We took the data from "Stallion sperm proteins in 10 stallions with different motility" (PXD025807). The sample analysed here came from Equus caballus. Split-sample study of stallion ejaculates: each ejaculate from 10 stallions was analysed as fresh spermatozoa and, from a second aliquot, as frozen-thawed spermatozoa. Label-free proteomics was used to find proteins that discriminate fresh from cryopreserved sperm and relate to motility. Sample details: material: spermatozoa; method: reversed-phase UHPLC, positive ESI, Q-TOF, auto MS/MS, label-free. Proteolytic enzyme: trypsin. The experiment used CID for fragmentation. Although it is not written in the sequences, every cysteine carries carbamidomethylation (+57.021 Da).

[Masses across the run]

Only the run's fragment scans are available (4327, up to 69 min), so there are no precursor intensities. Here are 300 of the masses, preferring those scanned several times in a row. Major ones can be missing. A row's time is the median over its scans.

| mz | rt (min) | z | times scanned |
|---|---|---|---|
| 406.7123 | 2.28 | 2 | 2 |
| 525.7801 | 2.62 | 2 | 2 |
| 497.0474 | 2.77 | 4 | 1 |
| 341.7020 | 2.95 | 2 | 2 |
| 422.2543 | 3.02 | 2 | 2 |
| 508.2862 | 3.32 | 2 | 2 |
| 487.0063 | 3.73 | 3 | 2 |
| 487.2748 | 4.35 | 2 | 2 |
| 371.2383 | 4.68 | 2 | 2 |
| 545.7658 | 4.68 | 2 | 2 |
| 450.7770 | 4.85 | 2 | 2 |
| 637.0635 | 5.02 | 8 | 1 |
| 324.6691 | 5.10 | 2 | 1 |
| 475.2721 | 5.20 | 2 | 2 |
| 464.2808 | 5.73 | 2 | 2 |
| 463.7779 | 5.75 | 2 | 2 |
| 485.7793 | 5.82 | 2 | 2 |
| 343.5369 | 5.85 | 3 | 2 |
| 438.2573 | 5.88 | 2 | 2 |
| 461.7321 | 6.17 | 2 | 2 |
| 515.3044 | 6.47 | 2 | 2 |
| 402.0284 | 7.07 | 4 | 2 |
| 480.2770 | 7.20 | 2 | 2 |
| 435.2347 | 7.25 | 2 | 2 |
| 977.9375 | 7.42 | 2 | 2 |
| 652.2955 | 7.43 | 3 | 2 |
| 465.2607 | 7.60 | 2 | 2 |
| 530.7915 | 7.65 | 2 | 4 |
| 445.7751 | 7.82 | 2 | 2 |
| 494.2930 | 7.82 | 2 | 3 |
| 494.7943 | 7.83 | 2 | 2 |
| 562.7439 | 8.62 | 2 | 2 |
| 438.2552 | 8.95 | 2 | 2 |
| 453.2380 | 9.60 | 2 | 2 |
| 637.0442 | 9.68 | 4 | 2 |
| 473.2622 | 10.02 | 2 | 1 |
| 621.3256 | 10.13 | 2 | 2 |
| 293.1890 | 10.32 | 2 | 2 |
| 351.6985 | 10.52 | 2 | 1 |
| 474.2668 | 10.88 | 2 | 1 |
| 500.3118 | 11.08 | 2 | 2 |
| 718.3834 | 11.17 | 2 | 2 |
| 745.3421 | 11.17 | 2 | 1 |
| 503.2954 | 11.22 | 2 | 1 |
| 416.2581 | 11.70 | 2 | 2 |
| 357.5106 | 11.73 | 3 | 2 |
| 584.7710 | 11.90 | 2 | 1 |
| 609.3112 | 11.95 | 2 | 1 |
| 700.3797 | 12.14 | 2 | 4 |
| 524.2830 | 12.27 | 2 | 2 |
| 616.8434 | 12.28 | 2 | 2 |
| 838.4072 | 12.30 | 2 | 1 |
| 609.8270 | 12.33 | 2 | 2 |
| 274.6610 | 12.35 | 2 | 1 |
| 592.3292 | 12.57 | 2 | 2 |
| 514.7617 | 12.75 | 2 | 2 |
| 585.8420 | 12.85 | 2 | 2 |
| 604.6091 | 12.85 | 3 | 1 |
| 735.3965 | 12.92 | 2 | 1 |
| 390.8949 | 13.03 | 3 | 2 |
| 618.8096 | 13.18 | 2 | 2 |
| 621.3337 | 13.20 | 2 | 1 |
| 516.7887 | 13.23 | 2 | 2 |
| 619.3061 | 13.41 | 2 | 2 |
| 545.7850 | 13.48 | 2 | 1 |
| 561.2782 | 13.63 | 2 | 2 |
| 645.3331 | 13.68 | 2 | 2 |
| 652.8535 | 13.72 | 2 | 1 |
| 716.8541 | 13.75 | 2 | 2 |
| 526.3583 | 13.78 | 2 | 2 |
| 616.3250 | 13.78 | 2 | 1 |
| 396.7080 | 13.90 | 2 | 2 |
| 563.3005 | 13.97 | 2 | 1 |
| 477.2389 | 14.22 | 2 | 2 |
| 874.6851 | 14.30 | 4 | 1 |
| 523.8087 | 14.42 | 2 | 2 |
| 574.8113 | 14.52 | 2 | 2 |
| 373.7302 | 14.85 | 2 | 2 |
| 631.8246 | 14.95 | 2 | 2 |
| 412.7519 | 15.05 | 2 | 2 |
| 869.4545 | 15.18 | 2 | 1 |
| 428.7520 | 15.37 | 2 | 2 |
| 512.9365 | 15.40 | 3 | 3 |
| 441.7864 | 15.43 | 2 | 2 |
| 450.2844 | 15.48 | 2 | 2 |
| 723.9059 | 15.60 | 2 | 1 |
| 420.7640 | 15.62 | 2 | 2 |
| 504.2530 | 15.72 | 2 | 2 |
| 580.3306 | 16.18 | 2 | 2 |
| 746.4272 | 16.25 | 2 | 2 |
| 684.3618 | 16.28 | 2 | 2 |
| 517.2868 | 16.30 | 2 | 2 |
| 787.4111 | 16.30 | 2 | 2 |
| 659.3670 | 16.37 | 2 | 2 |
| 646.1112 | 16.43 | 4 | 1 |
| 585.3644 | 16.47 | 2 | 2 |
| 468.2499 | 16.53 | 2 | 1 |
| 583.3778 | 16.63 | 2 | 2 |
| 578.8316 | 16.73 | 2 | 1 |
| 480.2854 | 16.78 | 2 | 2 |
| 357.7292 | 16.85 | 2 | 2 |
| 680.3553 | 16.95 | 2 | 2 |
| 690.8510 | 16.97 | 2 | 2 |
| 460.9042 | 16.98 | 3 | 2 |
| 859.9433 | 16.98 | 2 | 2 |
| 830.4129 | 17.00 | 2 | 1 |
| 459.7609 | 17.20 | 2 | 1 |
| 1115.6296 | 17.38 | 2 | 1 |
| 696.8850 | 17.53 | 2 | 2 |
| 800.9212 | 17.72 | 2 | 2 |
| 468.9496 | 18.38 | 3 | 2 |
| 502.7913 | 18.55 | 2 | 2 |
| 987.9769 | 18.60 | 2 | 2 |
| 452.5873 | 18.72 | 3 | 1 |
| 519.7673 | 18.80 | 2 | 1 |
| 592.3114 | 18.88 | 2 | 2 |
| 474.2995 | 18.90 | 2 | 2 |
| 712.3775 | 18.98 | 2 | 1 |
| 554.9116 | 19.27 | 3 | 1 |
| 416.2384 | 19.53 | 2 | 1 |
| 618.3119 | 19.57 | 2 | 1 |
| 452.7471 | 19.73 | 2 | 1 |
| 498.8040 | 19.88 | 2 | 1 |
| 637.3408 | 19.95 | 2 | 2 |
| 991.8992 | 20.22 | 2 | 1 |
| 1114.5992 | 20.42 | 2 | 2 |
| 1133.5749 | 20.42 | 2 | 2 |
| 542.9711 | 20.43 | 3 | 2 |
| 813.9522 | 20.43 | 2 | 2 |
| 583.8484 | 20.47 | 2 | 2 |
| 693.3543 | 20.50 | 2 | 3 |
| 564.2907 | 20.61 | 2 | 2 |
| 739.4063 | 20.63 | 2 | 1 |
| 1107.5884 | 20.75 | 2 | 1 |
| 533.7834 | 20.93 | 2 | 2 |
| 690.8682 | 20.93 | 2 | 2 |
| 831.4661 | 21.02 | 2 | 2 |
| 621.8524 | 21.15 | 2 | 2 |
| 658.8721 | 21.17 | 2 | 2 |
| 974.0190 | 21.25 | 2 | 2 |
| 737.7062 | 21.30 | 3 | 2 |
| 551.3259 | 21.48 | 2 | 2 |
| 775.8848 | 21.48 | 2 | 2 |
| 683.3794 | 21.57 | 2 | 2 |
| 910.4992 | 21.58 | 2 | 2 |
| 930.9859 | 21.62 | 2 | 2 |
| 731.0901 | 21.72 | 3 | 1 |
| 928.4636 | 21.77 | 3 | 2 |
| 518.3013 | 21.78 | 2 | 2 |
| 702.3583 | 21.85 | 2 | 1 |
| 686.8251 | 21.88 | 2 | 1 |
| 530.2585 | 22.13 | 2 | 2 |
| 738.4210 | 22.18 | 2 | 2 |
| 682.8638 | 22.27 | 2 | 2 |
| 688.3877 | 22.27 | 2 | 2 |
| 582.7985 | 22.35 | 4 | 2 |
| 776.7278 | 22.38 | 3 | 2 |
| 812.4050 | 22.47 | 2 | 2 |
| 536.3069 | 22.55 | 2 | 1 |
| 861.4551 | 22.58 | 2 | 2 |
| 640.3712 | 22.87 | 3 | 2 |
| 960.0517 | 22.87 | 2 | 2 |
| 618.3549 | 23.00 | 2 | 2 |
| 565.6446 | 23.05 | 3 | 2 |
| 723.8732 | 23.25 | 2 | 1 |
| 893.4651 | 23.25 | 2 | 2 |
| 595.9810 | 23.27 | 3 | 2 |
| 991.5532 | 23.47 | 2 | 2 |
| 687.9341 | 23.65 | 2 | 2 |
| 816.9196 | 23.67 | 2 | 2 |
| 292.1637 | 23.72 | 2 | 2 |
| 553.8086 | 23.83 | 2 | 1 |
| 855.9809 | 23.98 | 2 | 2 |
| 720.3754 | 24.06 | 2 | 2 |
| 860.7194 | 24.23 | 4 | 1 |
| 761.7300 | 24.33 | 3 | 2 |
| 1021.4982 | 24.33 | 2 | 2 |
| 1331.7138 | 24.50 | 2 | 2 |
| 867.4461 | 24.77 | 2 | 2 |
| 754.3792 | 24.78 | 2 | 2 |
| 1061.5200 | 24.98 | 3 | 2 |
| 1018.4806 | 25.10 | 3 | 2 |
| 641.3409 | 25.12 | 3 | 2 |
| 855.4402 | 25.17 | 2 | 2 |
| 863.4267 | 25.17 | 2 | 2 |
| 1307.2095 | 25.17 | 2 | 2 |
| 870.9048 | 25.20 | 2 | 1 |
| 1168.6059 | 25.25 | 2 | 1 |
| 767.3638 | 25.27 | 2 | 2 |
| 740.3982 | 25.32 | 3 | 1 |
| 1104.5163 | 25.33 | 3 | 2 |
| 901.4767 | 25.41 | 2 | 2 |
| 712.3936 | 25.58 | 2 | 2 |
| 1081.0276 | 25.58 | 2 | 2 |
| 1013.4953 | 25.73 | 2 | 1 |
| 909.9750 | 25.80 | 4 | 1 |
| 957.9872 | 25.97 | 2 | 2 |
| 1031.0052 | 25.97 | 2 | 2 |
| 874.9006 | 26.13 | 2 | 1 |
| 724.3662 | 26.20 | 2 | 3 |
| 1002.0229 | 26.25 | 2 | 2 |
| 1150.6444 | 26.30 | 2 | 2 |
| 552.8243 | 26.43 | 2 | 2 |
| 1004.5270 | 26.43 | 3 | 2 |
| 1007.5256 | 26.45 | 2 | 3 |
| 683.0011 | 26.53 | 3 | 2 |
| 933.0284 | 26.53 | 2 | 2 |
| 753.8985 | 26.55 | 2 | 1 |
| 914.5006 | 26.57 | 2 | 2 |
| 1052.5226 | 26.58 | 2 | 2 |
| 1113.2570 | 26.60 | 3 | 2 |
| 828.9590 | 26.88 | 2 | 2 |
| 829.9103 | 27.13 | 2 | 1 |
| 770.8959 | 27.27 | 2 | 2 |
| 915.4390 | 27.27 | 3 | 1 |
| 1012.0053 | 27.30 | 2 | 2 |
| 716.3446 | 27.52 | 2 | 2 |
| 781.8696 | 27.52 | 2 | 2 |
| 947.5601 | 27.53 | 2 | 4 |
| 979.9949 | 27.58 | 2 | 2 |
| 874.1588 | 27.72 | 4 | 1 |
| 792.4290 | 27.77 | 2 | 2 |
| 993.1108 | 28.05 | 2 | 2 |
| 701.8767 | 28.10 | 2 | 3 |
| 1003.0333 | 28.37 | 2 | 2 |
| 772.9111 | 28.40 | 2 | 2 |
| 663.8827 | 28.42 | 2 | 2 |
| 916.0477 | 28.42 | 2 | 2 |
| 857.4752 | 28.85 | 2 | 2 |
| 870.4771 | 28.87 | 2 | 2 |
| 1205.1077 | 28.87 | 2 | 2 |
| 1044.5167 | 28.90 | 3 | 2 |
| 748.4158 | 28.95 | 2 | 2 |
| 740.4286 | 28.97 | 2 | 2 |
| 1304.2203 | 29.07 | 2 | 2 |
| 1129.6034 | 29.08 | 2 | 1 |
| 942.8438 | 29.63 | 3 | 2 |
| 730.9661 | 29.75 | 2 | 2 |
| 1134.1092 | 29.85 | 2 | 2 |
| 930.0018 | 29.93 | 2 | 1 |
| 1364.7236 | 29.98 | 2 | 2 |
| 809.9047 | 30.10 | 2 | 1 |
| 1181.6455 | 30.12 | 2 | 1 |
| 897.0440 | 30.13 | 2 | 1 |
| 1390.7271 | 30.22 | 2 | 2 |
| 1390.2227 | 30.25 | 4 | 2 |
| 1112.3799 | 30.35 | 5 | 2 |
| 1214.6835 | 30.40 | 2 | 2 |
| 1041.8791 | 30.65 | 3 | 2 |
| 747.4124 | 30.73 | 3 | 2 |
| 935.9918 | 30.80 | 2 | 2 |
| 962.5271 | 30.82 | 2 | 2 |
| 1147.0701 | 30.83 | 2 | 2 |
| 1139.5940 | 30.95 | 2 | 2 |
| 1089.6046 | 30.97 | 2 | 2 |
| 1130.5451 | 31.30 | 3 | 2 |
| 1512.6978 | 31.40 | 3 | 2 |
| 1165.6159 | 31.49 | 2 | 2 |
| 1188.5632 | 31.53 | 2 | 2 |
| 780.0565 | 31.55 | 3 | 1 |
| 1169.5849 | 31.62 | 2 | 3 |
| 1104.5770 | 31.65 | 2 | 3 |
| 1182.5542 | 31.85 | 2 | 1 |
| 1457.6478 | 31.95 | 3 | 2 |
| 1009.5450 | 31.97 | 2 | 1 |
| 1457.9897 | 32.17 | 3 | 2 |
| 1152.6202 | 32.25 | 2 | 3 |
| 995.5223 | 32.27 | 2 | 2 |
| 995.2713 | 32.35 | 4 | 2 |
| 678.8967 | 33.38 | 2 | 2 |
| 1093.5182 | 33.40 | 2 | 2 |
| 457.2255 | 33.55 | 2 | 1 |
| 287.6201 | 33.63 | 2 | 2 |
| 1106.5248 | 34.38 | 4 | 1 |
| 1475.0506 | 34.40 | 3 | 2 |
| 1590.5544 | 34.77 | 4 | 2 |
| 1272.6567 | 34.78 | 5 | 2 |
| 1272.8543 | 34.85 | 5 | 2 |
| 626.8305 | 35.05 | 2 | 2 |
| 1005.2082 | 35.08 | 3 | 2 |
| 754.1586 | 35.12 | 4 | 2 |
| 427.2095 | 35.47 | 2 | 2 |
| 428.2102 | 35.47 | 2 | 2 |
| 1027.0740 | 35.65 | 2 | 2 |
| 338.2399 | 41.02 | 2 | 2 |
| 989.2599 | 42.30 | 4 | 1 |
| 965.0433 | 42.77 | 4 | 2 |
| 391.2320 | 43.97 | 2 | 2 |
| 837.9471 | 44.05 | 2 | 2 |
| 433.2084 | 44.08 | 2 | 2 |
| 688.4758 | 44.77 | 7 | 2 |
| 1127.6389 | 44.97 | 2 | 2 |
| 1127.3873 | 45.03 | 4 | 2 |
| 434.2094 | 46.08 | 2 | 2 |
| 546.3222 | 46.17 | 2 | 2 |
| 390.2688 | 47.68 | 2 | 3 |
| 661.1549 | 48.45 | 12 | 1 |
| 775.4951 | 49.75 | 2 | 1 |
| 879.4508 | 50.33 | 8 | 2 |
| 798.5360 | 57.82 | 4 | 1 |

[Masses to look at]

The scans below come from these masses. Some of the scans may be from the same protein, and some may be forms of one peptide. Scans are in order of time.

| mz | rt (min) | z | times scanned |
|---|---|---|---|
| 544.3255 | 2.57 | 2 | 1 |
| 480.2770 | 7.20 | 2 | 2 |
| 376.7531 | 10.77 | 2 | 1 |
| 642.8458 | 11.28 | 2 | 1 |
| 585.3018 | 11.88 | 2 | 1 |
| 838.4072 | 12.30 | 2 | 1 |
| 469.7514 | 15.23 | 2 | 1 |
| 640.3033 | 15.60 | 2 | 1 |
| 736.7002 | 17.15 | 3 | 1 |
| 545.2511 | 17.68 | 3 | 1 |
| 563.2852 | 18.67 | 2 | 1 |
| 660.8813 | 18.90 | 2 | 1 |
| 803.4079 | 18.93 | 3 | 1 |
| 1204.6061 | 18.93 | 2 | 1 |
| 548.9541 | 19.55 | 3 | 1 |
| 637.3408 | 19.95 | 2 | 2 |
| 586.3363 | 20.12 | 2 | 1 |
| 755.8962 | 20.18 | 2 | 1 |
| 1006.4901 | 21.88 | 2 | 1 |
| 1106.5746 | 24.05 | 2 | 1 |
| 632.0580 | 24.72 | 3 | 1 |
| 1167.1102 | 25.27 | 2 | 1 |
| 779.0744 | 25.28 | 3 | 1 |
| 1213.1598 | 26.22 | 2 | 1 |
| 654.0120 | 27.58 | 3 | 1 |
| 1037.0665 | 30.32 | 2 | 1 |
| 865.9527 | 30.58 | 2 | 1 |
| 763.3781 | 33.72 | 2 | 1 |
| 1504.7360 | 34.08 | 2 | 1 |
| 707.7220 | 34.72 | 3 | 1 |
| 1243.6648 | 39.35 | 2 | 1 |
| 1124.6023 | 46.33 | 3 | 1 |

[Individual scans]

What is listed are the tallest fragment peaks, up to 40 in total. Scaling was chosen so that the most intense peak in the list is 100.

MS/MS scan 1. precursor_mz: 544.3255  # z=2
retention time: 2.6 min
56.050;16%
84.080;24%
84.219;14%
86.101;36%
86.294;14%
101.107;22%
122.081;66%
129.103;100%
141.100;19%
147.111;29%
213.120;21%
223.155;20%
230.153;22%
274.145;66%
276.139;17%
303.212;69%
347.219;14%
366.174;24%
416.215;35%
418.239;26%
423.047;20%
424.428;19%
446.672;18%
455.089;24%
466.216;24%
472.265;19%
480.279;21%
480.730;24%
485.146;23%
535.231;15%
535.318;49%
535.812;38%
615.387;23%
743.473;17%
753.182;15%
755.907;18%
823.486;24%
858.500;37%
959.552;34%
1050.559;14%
Match: KTDVIIDRK (very high, 99%)
Peak annotations:
84.080: immonium K-17
101.107: a1
129.103: y1-18
147.111: y1
213.120: b2-17
230.153: b2
303.212: y2
418.239: y3
480.279: y8(2+)
535.318: precursor-18(2+)
535.812: precursor-17(2+)
743.473: y6
858.500: y7
959.552: y8

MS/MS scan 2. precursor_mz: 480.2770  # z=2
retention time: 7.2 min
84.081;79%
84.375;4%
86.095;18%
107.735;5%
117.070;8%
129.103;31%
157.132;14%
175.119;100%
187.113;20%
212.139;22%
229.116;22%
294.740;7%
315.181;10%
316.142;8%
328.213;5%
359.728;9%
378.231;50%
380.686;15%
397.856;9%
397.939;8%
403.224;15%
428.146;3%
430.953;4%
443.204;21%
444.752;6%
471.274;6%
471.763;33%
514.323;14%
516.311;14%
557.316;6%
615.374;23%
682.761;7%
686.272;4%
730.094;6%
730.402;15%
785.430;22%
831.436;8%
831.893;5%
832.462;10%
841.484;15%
Against scan 1, the neutral mass is about 128.10 Da lighter. Shifted by that mass: that scan's y2 to 175.119 (y1 here), y6 to 615.374 (y5 here), y7 to 730.402 (y6 here), y8 to 831.436 (y7 here).
Match: KTDVIIDR (very high, 99%)
Peak annotations:
84.081: immonium K-17
86.095: immonium L/I
175.119: y1
212.139: b2-18
403.224: y3
471.274: precursor-18(2+)
471.763: precursor-17(2+)
516.311: y4
557.316: b5
615.374: y5
730.402: y6
785.430: b7
831.436: y7

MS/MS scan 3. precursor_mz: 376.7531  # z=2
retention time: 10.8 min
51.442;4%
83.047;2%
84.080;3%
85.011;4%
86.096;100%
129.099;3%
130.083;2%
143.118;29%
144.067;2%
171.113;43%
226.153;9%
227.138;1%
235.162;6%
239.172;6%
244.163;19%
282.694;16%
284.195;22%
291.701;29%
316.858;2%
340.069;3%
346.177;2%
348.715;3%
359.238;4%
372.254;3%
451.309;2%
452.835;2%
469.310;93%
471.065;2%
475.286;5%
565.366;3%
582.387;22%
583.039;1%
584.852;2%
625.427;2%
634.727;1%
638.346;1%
Match: GLLPKPK (high, 90%)
Peak annotations:
84.080: immonium K-17
86.096: immonium L/I
143.118: a2
171.113: b2
226.153: y2-18
227.138: y2-17
235.162: y4(2+)
244.163: y2
284.195: b3
291.701: y5(2+)
372.254: y3
469.310: y4
565.366: y5-17
582.387: y5

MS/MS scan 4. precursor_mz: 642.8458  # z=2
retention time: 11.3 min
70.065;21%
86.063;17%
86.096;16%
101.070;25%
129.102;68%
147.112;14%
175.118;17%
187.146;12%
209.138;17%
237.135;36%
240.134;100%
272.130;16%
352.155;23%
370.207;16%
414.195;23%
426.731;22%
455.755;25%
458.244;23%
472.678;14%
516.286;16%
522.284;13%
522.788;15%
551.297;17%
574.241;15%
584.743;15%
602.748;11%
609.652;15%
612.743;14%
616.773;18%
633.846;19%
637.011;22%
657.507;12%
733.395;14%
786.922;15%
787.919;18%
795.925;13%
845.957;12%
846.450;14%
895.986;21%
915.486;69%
Match: no reliable match

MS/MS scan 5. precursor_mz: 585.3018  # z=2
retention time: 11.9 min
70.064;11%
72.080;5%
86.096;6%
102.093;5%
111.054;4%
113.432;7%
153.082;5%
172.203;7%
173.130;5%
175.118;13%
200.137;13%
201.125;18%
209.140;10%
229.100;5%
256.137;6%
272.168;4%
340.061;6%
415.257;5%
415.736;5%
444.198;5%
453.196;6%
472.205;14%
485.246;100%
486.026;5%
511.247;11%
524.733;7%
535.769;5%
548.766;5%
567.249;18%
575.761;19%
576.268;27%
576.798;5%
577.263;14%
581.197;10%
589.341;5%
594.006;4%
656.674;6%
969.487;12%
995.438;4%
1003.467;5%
Match: VTPMQQVNPR (moderate, 80%)
Peak annotations:
70.064: immonium P
72.080: immonium V
173.130: a2
175.118: y1
201.125: b2
229.100: internal-PM
272.168: y2
485.246: y8(2+)
535.769: y9(2+)
576.798: precursor-17(2+)
969.487: y8

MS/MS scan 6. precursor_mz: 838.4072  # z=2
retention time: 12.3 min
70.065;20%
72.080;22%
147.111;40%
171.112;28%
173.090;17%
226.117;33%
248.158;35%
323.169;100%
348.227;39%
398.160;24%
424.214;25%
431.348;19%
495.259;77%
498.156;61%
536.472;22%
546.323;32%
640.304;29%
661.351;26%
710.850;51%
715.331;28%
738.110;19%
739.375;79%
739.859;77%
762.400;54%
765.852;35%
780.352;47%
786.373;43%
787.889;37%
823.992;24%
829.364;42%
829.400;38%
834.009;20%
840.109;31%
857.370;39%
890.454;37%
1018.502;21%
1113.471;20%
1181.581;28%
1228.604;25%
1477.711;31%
Match: TPGPAAYQQTDAQVTK (high, 90%)
Peak annotations:
70.065: immonium P
72.080: immonium V
147.111: y1
171.112: a2
226.117: internal-GPA
248.158: y2
323.169: internal-PGPA
424.214: b5
495.259: b6
546.323: y5
640.304: b7-18
661.351: y6
710.850: y13(2+)
739.375: y14(2+)
762.400: y7
786.373: b8
787.889: y15(2+)
829.400: precursor-18(2+)
890.454: y8
1018.502: y9
1113.471: b11-17
1181.581: y10
1477.711: y14

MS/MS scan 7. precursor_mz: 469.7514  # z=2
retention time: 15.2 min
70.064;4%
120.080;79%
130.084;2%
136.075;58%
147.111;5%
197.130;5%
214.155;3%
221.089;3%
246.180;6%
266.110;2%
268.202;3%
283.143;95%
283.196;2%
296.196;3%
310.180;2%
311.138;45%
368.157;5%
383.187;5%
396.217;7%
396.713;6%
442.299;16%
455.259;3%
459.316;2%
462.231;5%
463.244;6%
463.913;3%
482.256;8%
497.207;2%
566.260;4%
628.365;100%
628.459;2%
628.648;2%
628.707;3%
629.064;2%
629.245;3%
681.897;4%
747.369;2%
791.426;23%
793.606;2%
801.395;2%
Match: FYGEPVVK (very high, 99%)
Peak annotations:
70.064: immonium P
120.080: immonium F
130.084: y1-17
136.075: immonium Y
147.111: y1
221.089: internal-YG
246.180: y2
283.143: a2
296.196: internal-PVV
311.138: b2
368.157: b3
396.217: y7(2+)
442.299: y4
497.207: b4
628.365: y6
791.426: y7

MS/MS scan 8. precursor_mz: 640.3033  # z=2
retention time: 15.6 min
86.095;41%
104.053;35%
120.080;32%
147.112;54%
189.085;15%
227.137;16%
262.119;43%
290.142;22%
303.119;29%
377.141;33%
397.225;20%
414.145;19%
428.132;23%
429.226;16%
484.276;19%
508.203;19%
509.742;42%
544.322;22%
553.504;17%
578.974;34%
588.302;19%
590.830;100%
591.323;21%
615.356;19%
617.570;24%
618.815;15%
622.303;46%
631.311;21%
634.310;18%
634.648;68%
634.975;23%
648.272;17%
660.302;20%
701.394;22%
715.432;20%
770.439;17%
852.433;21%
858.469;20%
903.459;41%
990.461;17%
Match: unidentified

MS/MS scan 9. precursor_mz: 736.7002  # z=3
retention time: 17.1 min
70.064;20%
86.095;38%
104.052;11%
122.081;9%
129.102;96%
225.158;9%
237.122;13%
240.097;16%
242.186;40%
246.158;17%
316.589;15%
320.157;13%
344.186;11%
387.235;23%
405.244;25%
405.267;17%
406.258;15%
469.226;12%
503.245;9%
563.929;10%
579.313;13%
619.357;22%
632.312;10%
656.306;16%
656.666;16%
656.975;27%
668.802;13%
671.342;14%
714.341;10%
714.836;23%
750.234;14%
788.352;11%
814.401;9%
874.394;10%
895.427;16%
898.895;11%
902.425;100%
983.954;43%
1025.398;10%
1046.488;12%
Match: LKYPLEEFGKENQQEEAR (high, 90%)
Peak annotations:
70.064: immonium P
86.095: immonium L/I
225.158: b2-17
242.186: b2
246.158: y2
387.235: b3-18
405.244: b3
469.226: internal-PLEE
503.245: internal-YPLE
632.312: y5
656.306: y16(3+)
788.352: y13-18(2+)
874.394: y7
902.425: y15(2+)
983.954: y16(2+)

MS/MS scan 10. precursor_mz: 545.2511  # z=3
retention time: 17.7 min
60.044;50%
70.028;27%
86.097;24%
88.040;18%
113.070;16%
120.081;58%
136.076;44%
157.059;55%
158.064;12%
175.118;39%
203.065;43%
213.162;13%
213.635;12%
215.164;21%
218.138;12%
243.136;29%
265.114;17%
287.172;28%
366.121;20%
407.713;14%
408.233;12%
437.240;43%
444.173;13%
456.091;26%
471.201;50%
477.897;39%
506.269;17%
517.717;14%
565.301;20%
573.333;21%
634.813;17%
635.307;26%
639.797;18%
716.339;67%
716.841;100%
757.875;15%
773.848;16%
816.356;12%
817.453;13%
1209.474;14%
Match: SDYEEHGPFFLHR (very high, 99%)
Peak annotations:
60.044: a1
86.097: immonium L/I
88.040: immonium D
120.081: immonium F
136.076: immonium Y
175.118: y1
203.065: b2
366.121: b3
408.233: y3-17
437.240: y7(2+)
477.897: y11(3+)
634.813: y10(2+)
716.339: y11(2+)
716.841: y11(2+) 13C
773.848: y12(2+)
1209.474: b10

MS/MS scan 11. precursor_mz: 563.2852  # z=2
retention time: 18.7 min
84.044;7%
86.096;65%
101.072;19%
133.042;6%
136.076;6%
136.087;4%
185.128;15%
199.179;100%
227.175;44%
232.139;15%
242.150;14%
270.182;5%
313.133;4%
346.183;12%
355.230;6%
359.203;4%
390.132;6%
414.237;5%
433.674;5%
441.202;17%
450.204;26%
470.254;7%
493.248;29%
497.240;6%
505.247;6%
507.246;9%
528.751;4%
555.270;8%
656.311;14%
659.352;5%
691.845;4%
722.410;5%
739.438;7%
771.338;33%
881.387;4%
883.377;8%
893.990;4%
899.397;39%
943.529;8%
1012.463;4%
Match: LLQDYFNGR (very high, 99%)
Peak annotations:
84.044: immonium Q-17
86.096: immonium L/I
101.072: immonium Q
136.076: immonium Y
199.179: a2
227.175: b2
232.139: y2
242.150: internal-LQ
346.183: y3
355.230: b3
441.202: y7-18(2+)
450.204: y7(2+)
470.254: b4
493.248: y4
656.311: y5
771.338: y6
881.387: y7-18
899.397: y7
1012.463: y8

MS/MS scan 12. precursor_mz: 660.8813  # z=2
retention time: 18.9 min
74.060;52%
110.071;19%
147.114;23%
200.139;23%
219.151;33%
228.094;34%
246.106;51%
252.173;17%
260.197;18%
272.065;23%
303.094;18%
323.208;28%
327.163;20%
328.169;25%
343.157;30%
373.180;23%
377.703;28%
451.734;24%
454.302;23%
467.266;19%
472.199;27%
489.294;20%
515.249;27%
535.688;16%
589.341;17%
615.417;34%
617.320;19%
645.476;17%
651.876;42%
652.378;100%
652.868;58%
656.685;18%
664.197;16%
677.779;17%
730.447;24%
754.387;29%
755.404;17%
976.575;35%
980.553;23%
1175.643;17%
Match: GSTVFVDKLNIK (very high, 99%)
Peak annotations:
74.060: immonium T
147.114: y1
228.094: b3-18
246.106: b3
260.197: y2
327.163: b4-18
615.417: y5
651.876: precursor-18(2+)
652.378: precursor-17(2+)
730.447: y6
976.575: y8

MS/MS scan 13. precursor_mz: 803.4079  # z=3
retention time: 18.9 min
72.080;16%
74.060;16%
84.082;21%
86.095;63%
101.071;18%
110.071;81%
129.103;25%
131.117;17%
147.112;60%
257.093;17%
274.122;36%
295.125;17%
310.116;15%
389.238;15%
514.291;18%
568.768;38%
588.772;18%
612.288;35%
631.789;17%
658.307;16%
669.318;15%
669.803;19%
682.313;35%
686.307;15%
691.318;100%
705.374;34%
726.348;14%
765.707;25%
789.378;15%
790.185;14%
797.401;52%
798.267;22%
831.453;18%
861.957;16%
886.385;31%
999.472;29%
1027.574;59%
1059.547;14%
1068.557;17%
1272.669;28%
Match: LCQHFEALHSGTPVTNNLLEK (very high, 99%)
Peak annotations:
72.080: immonium V
74.060: y1(2+)
86.095: immonium L/I
101.071: immonium Q
110.071: immonium H
129.103: y1-18
147.112: y1
274.122: b2
389.238: y3
514.291: y9(2+)
568.768: b9(2+)
612.288: b10(2+)
631.789: b11-18(2+)
658.307: a5
682.313: b12-18(2+)
686.307: b5
691.318: b12(2+)
705.374: y13(2+)
765.707: y20(3+)
789.378: b14(2+)
797.401: precursor-18(3+)
831.453: y7
861.957: y16(2+)
886.385: b7
999.472: b8
1027.574: y9
1272.669: y12

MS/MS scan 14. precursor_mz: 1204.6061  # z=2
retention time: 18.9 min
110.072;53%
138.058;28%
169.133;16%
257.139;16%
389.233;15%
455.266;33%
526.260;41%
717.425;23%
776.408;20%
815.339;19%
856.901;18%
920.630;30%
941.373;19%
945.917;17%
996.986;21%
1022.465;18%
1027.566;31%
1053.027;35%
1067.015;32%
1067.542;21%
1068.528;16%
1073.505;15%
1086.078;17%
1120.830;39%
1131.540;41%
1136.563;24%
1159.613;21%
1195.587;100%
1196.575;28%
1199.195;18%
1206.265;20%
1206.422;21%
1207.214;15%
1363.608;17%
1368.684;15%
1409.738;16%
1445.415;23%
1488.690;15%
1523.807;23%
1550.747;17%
Match: LCQHFEALHSGTPVTNNLLEK (high, 90%)
Peak annotations:
110.072: immonium H
389.233: y3
815.339: b6
1027.566: y9
1067.015: b19(2+)
1131.540: b20(2+)
1195.587: precursor-18(2+)
1363.608: b12-18
1409.738: y13

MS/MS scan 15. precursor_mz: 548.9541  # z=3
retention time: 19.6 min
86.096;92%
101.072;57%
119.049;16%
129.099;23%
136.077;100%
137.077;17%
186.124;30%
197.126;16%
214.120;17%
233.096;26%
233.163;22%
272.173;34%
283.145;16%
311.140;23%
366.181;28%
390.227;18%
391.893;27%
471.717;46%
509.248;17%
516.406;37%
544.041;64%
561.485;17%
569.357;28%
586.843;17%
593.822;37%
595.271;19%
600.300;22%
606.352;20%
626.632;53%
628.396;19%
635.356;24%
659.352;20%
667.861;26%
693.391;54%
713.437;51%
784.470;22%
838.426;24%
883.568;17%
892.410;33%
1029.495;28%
Match: YFQDGHIAILSQPR (high, 90%)
Peak annotations:
86.096: immonium L/I
101.072: immonium Q
136.077: immonium Y
272.173: y2
283.145: a2
311.140: b2
659.352: y12-17(2+)
667.861: y12(2+)
713.437: y6
784.470: y7

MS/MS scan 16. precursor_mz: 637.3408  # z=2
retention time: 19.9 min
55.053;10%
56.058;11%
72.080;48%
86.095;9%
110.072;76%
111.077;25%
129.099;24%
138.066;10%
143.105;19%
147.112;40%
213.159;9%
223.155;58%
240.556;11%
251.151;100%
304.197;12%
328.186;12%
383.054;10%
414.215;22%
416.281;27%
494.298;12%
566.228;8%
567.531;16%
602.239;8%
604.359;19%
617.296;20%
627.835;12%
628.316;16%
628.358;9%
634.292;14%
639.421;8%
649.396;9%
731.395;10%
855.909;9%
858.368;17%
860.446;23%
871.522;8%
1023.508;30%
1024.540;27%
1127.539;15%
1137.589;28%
Match: HLYEWELGVK (high, 90%)
Peak annotations:
72.080: immonium V
86.095: immonium L/I
110.072: immonium H
147.112: y1
223.155: a2
251.151: b2
414.215: b3
416.281: y4
628.316: precursor-18(2+)
731.395: y6
858.368: b6
860.446: y7
1023.508: y8
1127.539: b9

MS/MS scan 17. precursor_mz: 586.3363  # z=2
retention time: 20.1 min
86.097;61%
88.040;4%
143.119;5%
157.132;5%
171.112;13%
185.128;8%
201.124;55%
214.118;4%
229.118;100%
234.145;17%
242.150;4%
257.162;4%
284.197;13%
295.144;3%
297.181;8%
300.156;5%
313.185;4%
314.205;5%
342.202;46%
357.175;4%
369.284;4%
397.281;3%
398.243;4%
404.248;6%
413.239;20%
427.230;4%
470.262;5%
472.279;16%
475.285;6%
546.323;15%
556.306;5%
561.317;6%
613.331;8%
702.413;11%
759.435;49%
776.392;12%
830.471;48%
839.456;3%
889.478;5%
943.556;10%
Match: DLLAGGVAAAVSK (very high, 99%)
Peak annotations:
86.097: immonium L/I
88.040: a1
143.119: internal-VA-28
157.132: internal-LA-28
171.112: internal-VA
185.128: internal-LA
201.124: a2
214.118: internal-GGV
229.118: b2
234.145: y2
242.150: internal-LAG
313.185: internal-VAAA
314.205: a3
342.202: b3
404.248: y4
413.239: b4
470.262: b5
472.279: y11(2+)
475.285: y5
546.323: y6
702.413: y8
759.435: y9
830.471: y10
839.456: b10
943.556: y11

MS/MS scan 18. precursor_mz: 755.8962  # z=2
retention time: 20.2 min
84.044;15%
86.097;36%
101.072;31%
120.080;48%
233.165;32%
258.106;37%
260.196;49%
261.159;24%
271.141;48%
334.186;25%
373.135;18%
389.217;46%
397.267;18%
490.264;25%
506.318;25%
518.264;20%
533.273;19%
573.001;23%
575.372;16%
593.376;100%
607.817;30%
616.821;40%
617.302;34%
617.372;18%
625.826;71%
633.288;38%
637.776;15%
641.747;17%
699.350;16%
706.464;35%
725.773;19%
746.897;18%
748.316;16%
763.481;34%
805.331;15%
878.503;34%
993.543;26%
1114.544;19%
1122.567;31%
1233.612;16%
Match: LFQEDN[Deamidated]GIPVHLK (very high, 99%)
Peak annotations:
84.044: immonium E-18
86.097: immonium L/I
101.072: immonium Q
120.080: immonium F
233.165: a2
258.106: internal-QE
260.196: y2
261.159: b2
334.186: internal-PVH
373.135: internal-QED
389.217: b3
490.264: a4
518.264: b4
593.376: y5
616.821: y11-18(2+)
617.302: b11-18(2+)
625.826: y11(2+)
633.288: b5
699.350: y12(2+)
706.464: y6
746.897: precursor-18(2+)
748.316: b6
763.481: y7
805.331: b7
878.503: y8
993.543: y9
1114.544: b10
1122.567: y10
1233.612: b11-18

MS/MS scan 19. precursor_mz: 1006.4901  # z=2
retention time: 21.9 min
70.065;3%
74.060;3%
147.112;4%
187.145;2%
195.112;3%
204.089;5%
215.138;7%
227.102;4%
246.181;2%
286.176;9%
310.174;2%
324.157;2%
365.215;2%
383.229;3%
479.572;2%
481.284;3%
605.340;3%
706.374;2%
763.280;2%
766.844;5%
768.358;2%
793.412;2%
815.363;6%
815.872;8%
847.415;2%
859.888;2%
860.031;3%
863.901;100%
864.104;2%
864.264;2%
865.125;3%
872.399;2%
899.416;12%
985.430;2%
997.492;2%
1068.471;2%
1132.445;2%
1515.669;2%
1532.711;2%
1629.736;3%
Match: TLAPPPEALDCPACCLVK (high, 90%)
Peak annotations:
70.065: immonium P
74.060: a1
147.112: y1
187.145: a2
195.112: internal-PP
215.138: b2
227.102: internal-PE
246.181: y2
286.176: b3
324.157: internal-PPE
365.215: b4-18
383.229: b4
706.374: b7
766.844: y13(2+)
815.363: y14(2+)
815.872: y14(2+) 13C
847.415: y7
863.901: y15(2+)
899.416: y16(2+)
1515.669: y13-17
1629.736: y14

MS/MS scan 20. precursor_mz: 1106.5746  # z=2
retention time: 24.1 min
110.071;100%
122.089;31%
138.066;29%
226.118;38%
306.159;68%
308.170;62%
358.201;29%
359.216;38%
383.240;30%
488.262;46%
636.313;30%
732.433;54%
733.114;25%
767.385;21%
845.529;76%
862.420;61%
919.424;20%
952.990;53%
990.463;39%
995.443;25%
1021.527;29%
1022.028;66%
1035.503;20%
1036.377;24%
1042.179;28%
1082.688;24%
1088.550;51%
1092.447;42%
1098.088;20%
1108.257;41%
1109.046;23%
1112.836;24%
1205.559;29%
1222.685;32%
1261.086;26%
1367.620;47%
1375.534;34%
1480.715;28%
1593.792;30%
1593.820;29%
Match: IGHPTLLLYVDAGPETMTQR (high, 90%)
Peak annotations:
110.071: immonium H
226.118: internal-AGP
308.170: b3
488.262: b5-18
636.313: y5
732.433: b7
845.529: b8
862.420: y7
919.424: y8
952.990: y17(2+)
990.463: y9
1021.527: y18(2+)
1022.028: y18(2+) 13C
1222.685: b11
1367.620: y12
1480.715: y13
1593.792: y14

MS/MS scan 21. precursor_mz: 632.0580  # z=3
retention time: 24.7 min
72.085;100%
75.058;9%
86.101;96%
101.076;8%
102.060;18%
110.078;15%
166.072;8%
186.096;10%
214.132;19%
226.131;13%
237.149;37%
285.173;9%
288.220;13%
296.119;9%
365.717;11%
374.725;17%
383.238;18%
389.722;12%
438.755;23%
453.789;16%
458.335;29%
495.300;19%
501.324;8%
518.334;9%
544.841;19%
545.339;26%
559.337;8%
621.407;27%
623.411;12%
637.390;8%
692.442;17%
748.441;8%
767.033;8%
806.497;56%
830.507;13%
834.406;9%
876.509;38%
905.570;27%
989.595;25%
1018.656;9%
Match: unidentified

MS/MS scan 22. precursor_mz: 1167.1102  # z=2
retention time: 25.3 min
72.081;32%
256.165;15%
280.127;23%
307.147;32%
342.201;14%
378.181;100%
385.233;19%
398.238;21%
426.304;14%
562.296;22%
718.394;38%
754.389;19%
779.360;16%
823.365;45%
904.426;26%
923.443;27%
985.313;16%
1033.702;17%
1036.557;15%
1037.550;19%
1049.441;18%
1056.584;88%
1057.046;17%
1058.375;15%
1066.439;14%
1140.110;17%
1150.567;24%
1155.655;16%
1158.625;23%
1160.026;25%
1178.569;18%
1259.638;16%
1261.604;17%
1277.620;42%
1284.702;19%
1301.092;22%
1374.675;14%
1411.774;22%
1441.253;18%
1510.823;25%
Match: NFYGGNGIVGAQVPLGAGVALACK (high, 90%)
Peak annotations:
72.081: immonium V
256.165: internal-ALA
307.147: y2
378.181: y3
562.296: y5
718.394: y7
823.365: b8
904.426: b9-18
1036.557: y22(2+)
1056.584: y11
1150.567: a12
1155.655: y12
1178.569: b12
1259.638: b13-18
1277.620: b13
1374.675: b14
1411.774: y15
1510.823: y16

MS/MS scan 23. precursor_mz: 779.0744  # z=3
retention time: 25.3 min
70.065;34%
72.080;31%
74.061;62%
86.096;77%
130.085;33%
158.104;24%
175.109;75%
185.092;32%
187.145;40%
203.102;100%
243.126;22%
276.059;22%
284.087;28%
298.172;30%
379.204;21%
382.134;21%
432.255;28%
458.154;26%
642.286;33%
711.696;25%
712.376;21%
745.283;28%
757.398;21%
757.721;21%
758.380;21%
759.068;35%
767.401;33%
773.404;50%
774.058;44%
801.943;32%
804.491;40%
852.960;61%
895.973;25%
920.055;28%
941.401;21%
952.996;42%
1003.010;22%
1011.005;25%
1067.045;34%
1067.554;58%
Match: TTLDNSTTVQYAGLLHQLTMK (high, 90%)
Peak annotations:
72.080: immonium V
74.061: y1(2+)
86.096: immonium L/I
130.085: y1-17
175.109: a2
185.092: b2-18
203.102: b2
298.172: b3-18
379.204: y3
757.398: y6
773.404: precursor-17(3+)
801.943: y14(2+)
895.973: y16(2+)
952.996: y17(2+)
1067.045: y19(2+)
1067.554: y19(2+) 13C

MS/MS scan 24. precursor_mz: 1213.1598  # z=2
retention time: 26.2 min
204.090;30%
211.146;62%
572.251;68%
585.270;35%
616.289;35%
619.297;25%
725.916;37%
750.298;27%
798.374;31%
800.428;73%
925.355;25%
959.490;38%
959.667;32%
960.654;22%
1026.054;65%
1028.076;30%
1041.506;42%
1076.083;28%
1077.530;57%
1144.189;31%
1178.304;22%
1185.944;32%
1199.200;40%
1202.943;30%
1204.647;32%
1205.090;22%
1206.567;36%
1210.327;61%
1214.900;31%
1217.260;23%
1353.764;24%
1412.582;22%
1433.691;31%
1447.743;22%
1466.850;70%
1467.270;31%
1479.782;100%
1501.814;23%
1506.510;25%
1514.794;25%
Match: NASVFINRPALGILPPENFVEK (low, 60%)
Peak annotations:
619.297: y5-17
959.490: y8
1026.054: b19(2+)
1204.647: precursor-17(2+)
1353.764: b13
1466.850: b14

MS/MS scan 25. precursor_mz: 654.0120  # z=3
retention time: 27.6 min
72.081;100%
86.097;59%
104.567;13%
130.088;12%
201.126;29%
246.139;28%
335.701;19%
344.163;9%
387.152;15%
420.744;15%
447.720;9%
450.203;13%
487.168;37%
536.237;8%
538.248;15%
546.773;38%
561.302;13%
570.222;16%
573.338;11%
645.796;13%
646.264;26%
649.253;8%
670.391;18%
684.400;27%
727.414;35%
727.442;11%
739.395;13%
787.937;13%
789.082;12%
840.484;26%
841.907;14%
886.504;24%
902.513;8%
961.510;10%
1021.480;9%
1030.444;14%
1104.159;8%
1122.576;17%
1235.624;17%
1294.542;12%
Match: MLNYIEQEVIGPDGLIR (high, 90%)
Peak annotations:
72.081: immonium V
86.097: immonium L/I
335.701: y6(2+)
387.152: internal-EQE
420.744: y8(2+)
573.338: y5
670.391: y6
727.414: y7
840.484: y8
1021.480: b8

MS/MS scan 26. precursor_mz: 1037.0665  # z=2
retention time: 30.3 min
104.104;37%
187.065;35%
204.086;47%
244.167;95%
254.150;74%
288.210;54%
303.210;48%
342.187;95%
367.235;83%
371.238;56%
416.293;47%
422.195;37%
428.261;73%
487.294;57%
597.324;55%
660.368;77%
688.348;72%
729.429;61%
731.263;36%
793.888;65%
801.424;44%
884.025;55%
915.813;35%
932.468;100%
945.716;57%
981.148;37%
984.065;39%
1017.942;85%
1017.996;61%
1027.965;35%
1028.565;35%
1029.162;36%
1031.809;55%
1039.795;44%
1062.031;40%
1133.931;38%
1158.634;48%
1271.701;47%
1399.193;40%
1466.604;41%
Match: GLTLTELWEGLTVEDIRK (low, 60%)
Peak annotations:
244.167: a3
254.150: b3-18
303.210: y2
367.235: b4-18
416.293: y3
597.324: b6-18
660.368: y5
1028.565: precursor-17(2+)

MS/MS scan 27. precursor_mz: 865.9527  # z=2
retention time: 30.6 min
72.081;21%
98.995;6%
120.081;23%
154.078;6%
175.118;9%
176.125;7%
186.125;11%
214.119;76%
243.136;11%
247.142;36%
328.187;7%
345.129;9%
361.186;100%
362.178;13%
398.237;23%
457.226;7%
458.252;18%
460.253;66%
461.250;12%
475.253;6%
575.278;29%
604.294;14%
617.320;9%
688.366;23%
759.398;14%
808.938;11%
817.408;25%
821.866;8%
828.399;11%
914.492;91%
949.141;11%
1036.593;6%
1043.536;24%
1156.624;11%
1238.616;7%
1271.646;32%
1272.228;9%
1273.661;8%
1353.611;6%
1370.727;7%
Match: MSLEVKEPFLVPEGR (moderate, 80%)
Peak annotations:
72.081: immonium V
120.081: immonium F
175.118: y1
361.186: y3
688.366: b6
817.408: b7
914.492: y8
1043.536: y9
1156.624: b10-18
1273.661: b11
1370.727: b12

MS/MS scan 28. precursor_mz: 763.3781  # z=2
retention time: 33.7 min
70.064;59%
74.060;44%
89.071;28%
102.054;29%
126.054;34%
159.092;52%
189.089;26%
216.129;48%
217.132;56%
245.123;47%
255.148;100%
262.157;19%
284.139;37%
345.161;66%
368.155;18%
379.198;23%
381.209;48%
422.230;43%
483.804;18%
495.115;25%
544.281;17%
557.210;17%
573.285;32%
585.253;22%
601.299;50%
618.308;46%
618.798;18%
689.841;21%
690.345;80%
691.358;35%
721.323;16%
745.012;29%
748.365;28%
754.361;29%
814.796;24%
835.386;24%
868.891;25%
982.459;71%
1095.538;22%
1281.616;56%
Match: FPWLFSFGYFSK (very high, 99%)
Peak annotations:
70.064: immonium P
159.092: immonium W
216.129: y2-18
217.132: a2
245.123: b2
368.155: internal-FGY
381.209: y3
544.281: y4
601.299: y5
689.841: y11(2+)
691.358: b5
748.365: y6
754.361: precursor-18(2+)
835.386: y7
982.459: y8
1095.538: y9
1281.616: y10

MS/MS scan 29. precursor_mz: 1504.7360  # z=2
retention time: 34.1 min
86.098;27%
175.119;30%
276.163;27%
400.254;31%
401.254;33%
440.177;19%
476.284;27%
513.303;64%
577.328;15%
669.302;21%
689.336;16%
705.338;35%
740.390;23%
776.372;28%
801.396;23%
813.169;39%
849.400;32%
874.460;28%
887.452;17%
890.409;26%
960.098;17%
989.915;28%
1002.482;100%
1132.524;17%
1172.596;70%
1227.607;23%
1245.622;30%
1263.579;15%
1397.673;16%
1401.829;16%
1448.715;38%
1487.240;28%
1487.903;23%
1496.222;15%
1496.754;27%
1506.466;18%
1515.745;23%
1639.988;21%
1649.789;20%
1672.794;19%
Match: TLSSSTQANLEIDSLFEGIDFYTSITR (very high, 99%)
Peak annotations:
86.098: immonium L/I
175.119: y1
276.163: y2
476.284: y4
577.328: y5
705.338: b7
740.390: y6
776.372: b8
887.452: y7
890.409: b9
1002.482: y8
1132.524: b11
1172.596: y10
1227.607: b12-18
1245.622: b12
1397.673: y25(2+)
1448.715: y12
1496.222: precursor-17(2+)

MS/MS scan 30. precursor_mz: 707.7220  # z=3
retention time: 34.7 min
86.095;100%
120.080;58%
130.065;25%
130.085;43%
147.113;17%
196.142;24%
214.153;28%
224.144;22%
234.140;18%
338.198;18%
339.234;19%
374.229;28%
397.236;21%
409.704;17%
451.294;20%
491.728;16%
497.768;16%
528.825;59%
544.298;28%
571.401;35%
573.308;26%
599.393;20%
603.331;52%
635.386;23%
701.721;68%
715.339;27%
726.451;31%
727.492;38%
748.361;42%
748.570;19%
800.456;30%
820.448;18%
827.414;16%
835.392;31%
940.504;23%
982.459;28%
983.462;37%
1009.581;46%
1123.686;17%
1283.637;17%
Compared with scan 28, this peptide measures about 595.40 Da heavier. The peaks in common include scan 28's y6, y7 and y8.
Match: QLLIKFPWLFSFGYFSK (high, 90%)
Peak annotations:
86.095: immonium L/I
120.080: immonium F
130.085: y1-17
147.113: y1
214.153: a2
224.144: b2-18
234.140: y2
338.198: b3-17
451.294: b4-17
491.728: y8(2+)
701.721: precursor-18(3+)
726.451: b6-17
748.361: y6
827.414: y13(2+)
835.392: y7
940.504: y15(2+)
982.459: y8
1009.581: b8-17

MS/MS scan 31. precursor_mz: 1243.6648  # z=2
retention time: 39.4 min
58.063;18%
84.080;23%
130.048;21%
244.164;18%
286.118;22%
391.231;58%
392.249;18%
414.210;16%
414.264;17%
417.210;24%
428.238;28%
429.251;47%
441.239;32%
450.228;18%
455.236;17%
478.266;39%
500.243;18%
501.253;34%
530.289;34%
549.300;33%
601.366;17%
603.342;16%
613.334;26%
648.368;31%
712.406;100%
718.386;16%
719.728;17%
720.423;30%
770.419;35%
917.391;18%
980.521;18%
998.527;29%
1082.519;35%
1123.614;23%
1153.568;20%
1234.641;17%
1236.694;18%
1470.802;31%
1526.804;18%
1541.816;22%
Match: ATMILTVGGTAYAIYQLAVASFPK (high, 90%)
Peak annotations:
84.080: immonium K-17
244.164: y2
286.118: b3-18
391.231: y3
417.210: b4
478.266: y4
549.300: y5
613.334: b6-18
648.368: y6
712.406: b7-18
998.527: b11-18
1123.614: y10
1236.694: y11
1470.802: y13
1526.804: b15
1541.816: y14

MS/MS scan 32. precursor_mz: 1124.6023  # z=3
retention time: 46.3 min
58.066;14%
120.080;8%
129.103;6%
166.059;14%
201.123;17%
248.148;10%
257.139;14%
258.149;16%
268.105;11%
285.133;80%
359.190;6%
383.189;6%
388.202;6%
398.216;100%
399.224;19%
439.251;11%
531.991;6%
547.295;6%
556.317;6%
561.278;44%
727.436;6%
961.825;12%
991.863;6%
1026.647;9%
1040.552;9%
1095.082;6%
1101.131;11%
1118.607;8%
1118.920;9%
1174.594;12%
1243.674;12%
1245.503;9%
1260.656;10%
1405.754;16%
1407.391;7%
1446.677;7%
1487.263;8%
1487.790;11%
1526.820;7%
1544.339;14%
Match: FHLYPEVIIAFWYRTIVGLMN[Deamidated]FIGLETK (low, 45%)
Peak annotations:
120.080: immonium F
129.103: y1-18
257.139: a2
285.133: b2
359.190: y3-18
398.216: b3
439.251: internal-PEVI
561.278: b4
1095.082: y18(2+)
1118.607: precursor-18(3+)
1118.920: precursor-17(3+)
1243.674: y21(2+)
1487.790: y25(2+)
1544.339: y26(2+)

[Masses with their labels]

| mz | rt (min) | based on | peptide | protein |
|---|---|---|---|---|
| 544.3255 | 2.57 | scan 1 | KTDVIIDRK | Chromosome 1 C15orf48 homolog (A0A9R1SP88) |
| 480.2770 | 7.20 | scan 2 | KTDVIIDR | Chromosome 1 C15orf48 homolog (A0A9R1SP88) |
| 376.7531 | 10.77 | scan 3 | GLLPKPK | SLC25A31 |
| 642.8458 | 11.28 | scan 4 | unlabelled | - |
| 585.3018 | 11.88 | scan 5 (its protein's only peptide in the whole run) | VTPMQQVNPR (uncertain) | Uncharacterized protein (A0A3Q2H3V5), if the peptide is right (rests on one peptide) |
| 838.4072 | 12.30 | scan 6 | TPGPAAYQQTDAQVTK | CIMAP1A |
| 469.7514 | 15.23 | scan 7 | FYGEPVVK | SCCPDH |
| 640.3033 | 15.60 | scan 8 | unlabelled | - |
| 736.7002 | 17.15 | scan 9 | LKYPLEEFGKENQQEEAR | ABAT |
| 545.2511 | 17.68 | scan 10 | SDYEEHGPFFLHR | ACTL7A |
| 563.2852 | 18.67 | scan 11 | LLQDYFNGR | HSPA1L |
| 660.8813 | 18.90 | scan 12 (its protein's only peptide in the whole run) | GSTVFVDKLNIK | MLF1 (rests on one peptide) |
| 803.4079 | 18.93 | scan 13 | LCQHFEALHSGTPVTNNLLEK | SPACA9 |
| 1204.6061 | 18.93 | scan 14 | LCQHFEALHSGTPVTNNLLEK | SPACA9 |
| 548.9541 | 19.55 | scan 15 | YFQDGHIAILSQPR | OXCT2 |
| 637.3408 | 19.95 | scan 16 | HLYEWELGVK | ACTRT2 |
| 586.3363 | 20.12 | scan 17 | DLLAGGVAAAVSK | SLC25A31 |
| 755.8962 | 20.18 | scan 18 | LFQEDN[Deamidated]GIPVHLK | COX7A2 |
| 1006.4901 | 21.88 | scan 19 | TLAPPPEALDCPACCLVK | BTB domain-containing protein (A0A3Q2ID94) |
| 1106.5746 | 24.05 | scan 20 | IGHPTLLLYVDAGPETMTQR | AK1 |
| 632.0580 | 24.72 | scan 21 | unlabelled | - |
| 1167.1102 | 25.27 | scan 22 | NFYGGNGIVGAQVPLGAGVALACK | PDHA2 |
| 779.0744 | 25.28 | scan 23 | TTLDNSTTVQYAGLLHQLTMK | Dynein light chain roadblock (A0A9L0RB35) |
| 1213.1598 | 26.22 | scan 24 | NASVFINRPALGILPPENFVEK (uncertain) | ABAT, if the peptide is right |
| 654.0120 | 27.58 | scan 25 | MLNYIEQEVIGPDGLIR | ROPN1 |
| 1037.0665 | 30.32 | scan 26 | GLTLTELWEGLTVEDIRK (uncertain) | OXCT2, if the peptide is right |
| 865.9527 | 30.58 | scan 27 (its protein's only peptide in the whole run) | MSLEVKEPFLVPEGR (uncertain) | Fibronectin type-II domain-containing protein (A0A3Q2HEG1), if the peptide is right (rests on one peptide) |
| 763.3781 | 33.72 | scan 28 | FPWLFSFGYFSK | SCCPDH |
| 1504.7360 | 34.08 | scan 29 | TLSSSTQANLEIDSLFEGIDFYTSITR | HSPA1L |
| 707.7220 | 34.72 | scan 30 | QLLIKFPWLFSFGYFSK | SCCPDH |
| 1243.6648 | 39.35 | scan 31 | ATMILTVGGTAYAIYQLAVASFPK | COX7A2 |
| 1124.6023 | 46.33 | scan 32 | FHLYPEVIIAFWYRTIVGLMN[Deamidated]FIGLETK (only a guess) | DPY19L2, if the peptide is right |

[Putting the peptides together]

- Scans 1 and 2: 2 peptides of Chromosome 1 C15orf48 homolog (A0A9R1SP88). These scans cover residues 95-103 of its 141 residues.
- Scans 3 and 17: 2 peptides of ADP/ATP translocase (SLC25A31, F7DPW3). These scans cover residues 27-39 and 216-222 of its 323 residues.
- Scans 7, 28 and 30: 3 peptides of Saccharopine dehydrogenase-like oxidoreductase (SCCPDH, F6VHF2). These scans cover residues 239-246 and 442-458 of its 564 residues.
- Scans 11 and 29: 2 peptides of Heat shock 70 kDa protein 1-like (HSPA1L, F7D7T6). These scans cover residues 275-301 and 351-359 of its 641 residues.
- Scans 18 and 31: 2 peptides of Cytochrome c oxidase subunit 7A2, mitochondrial (COX7A2, A0A9L0RJM5). These scans cover residues 66-78 and 89-112 of its 115 residues.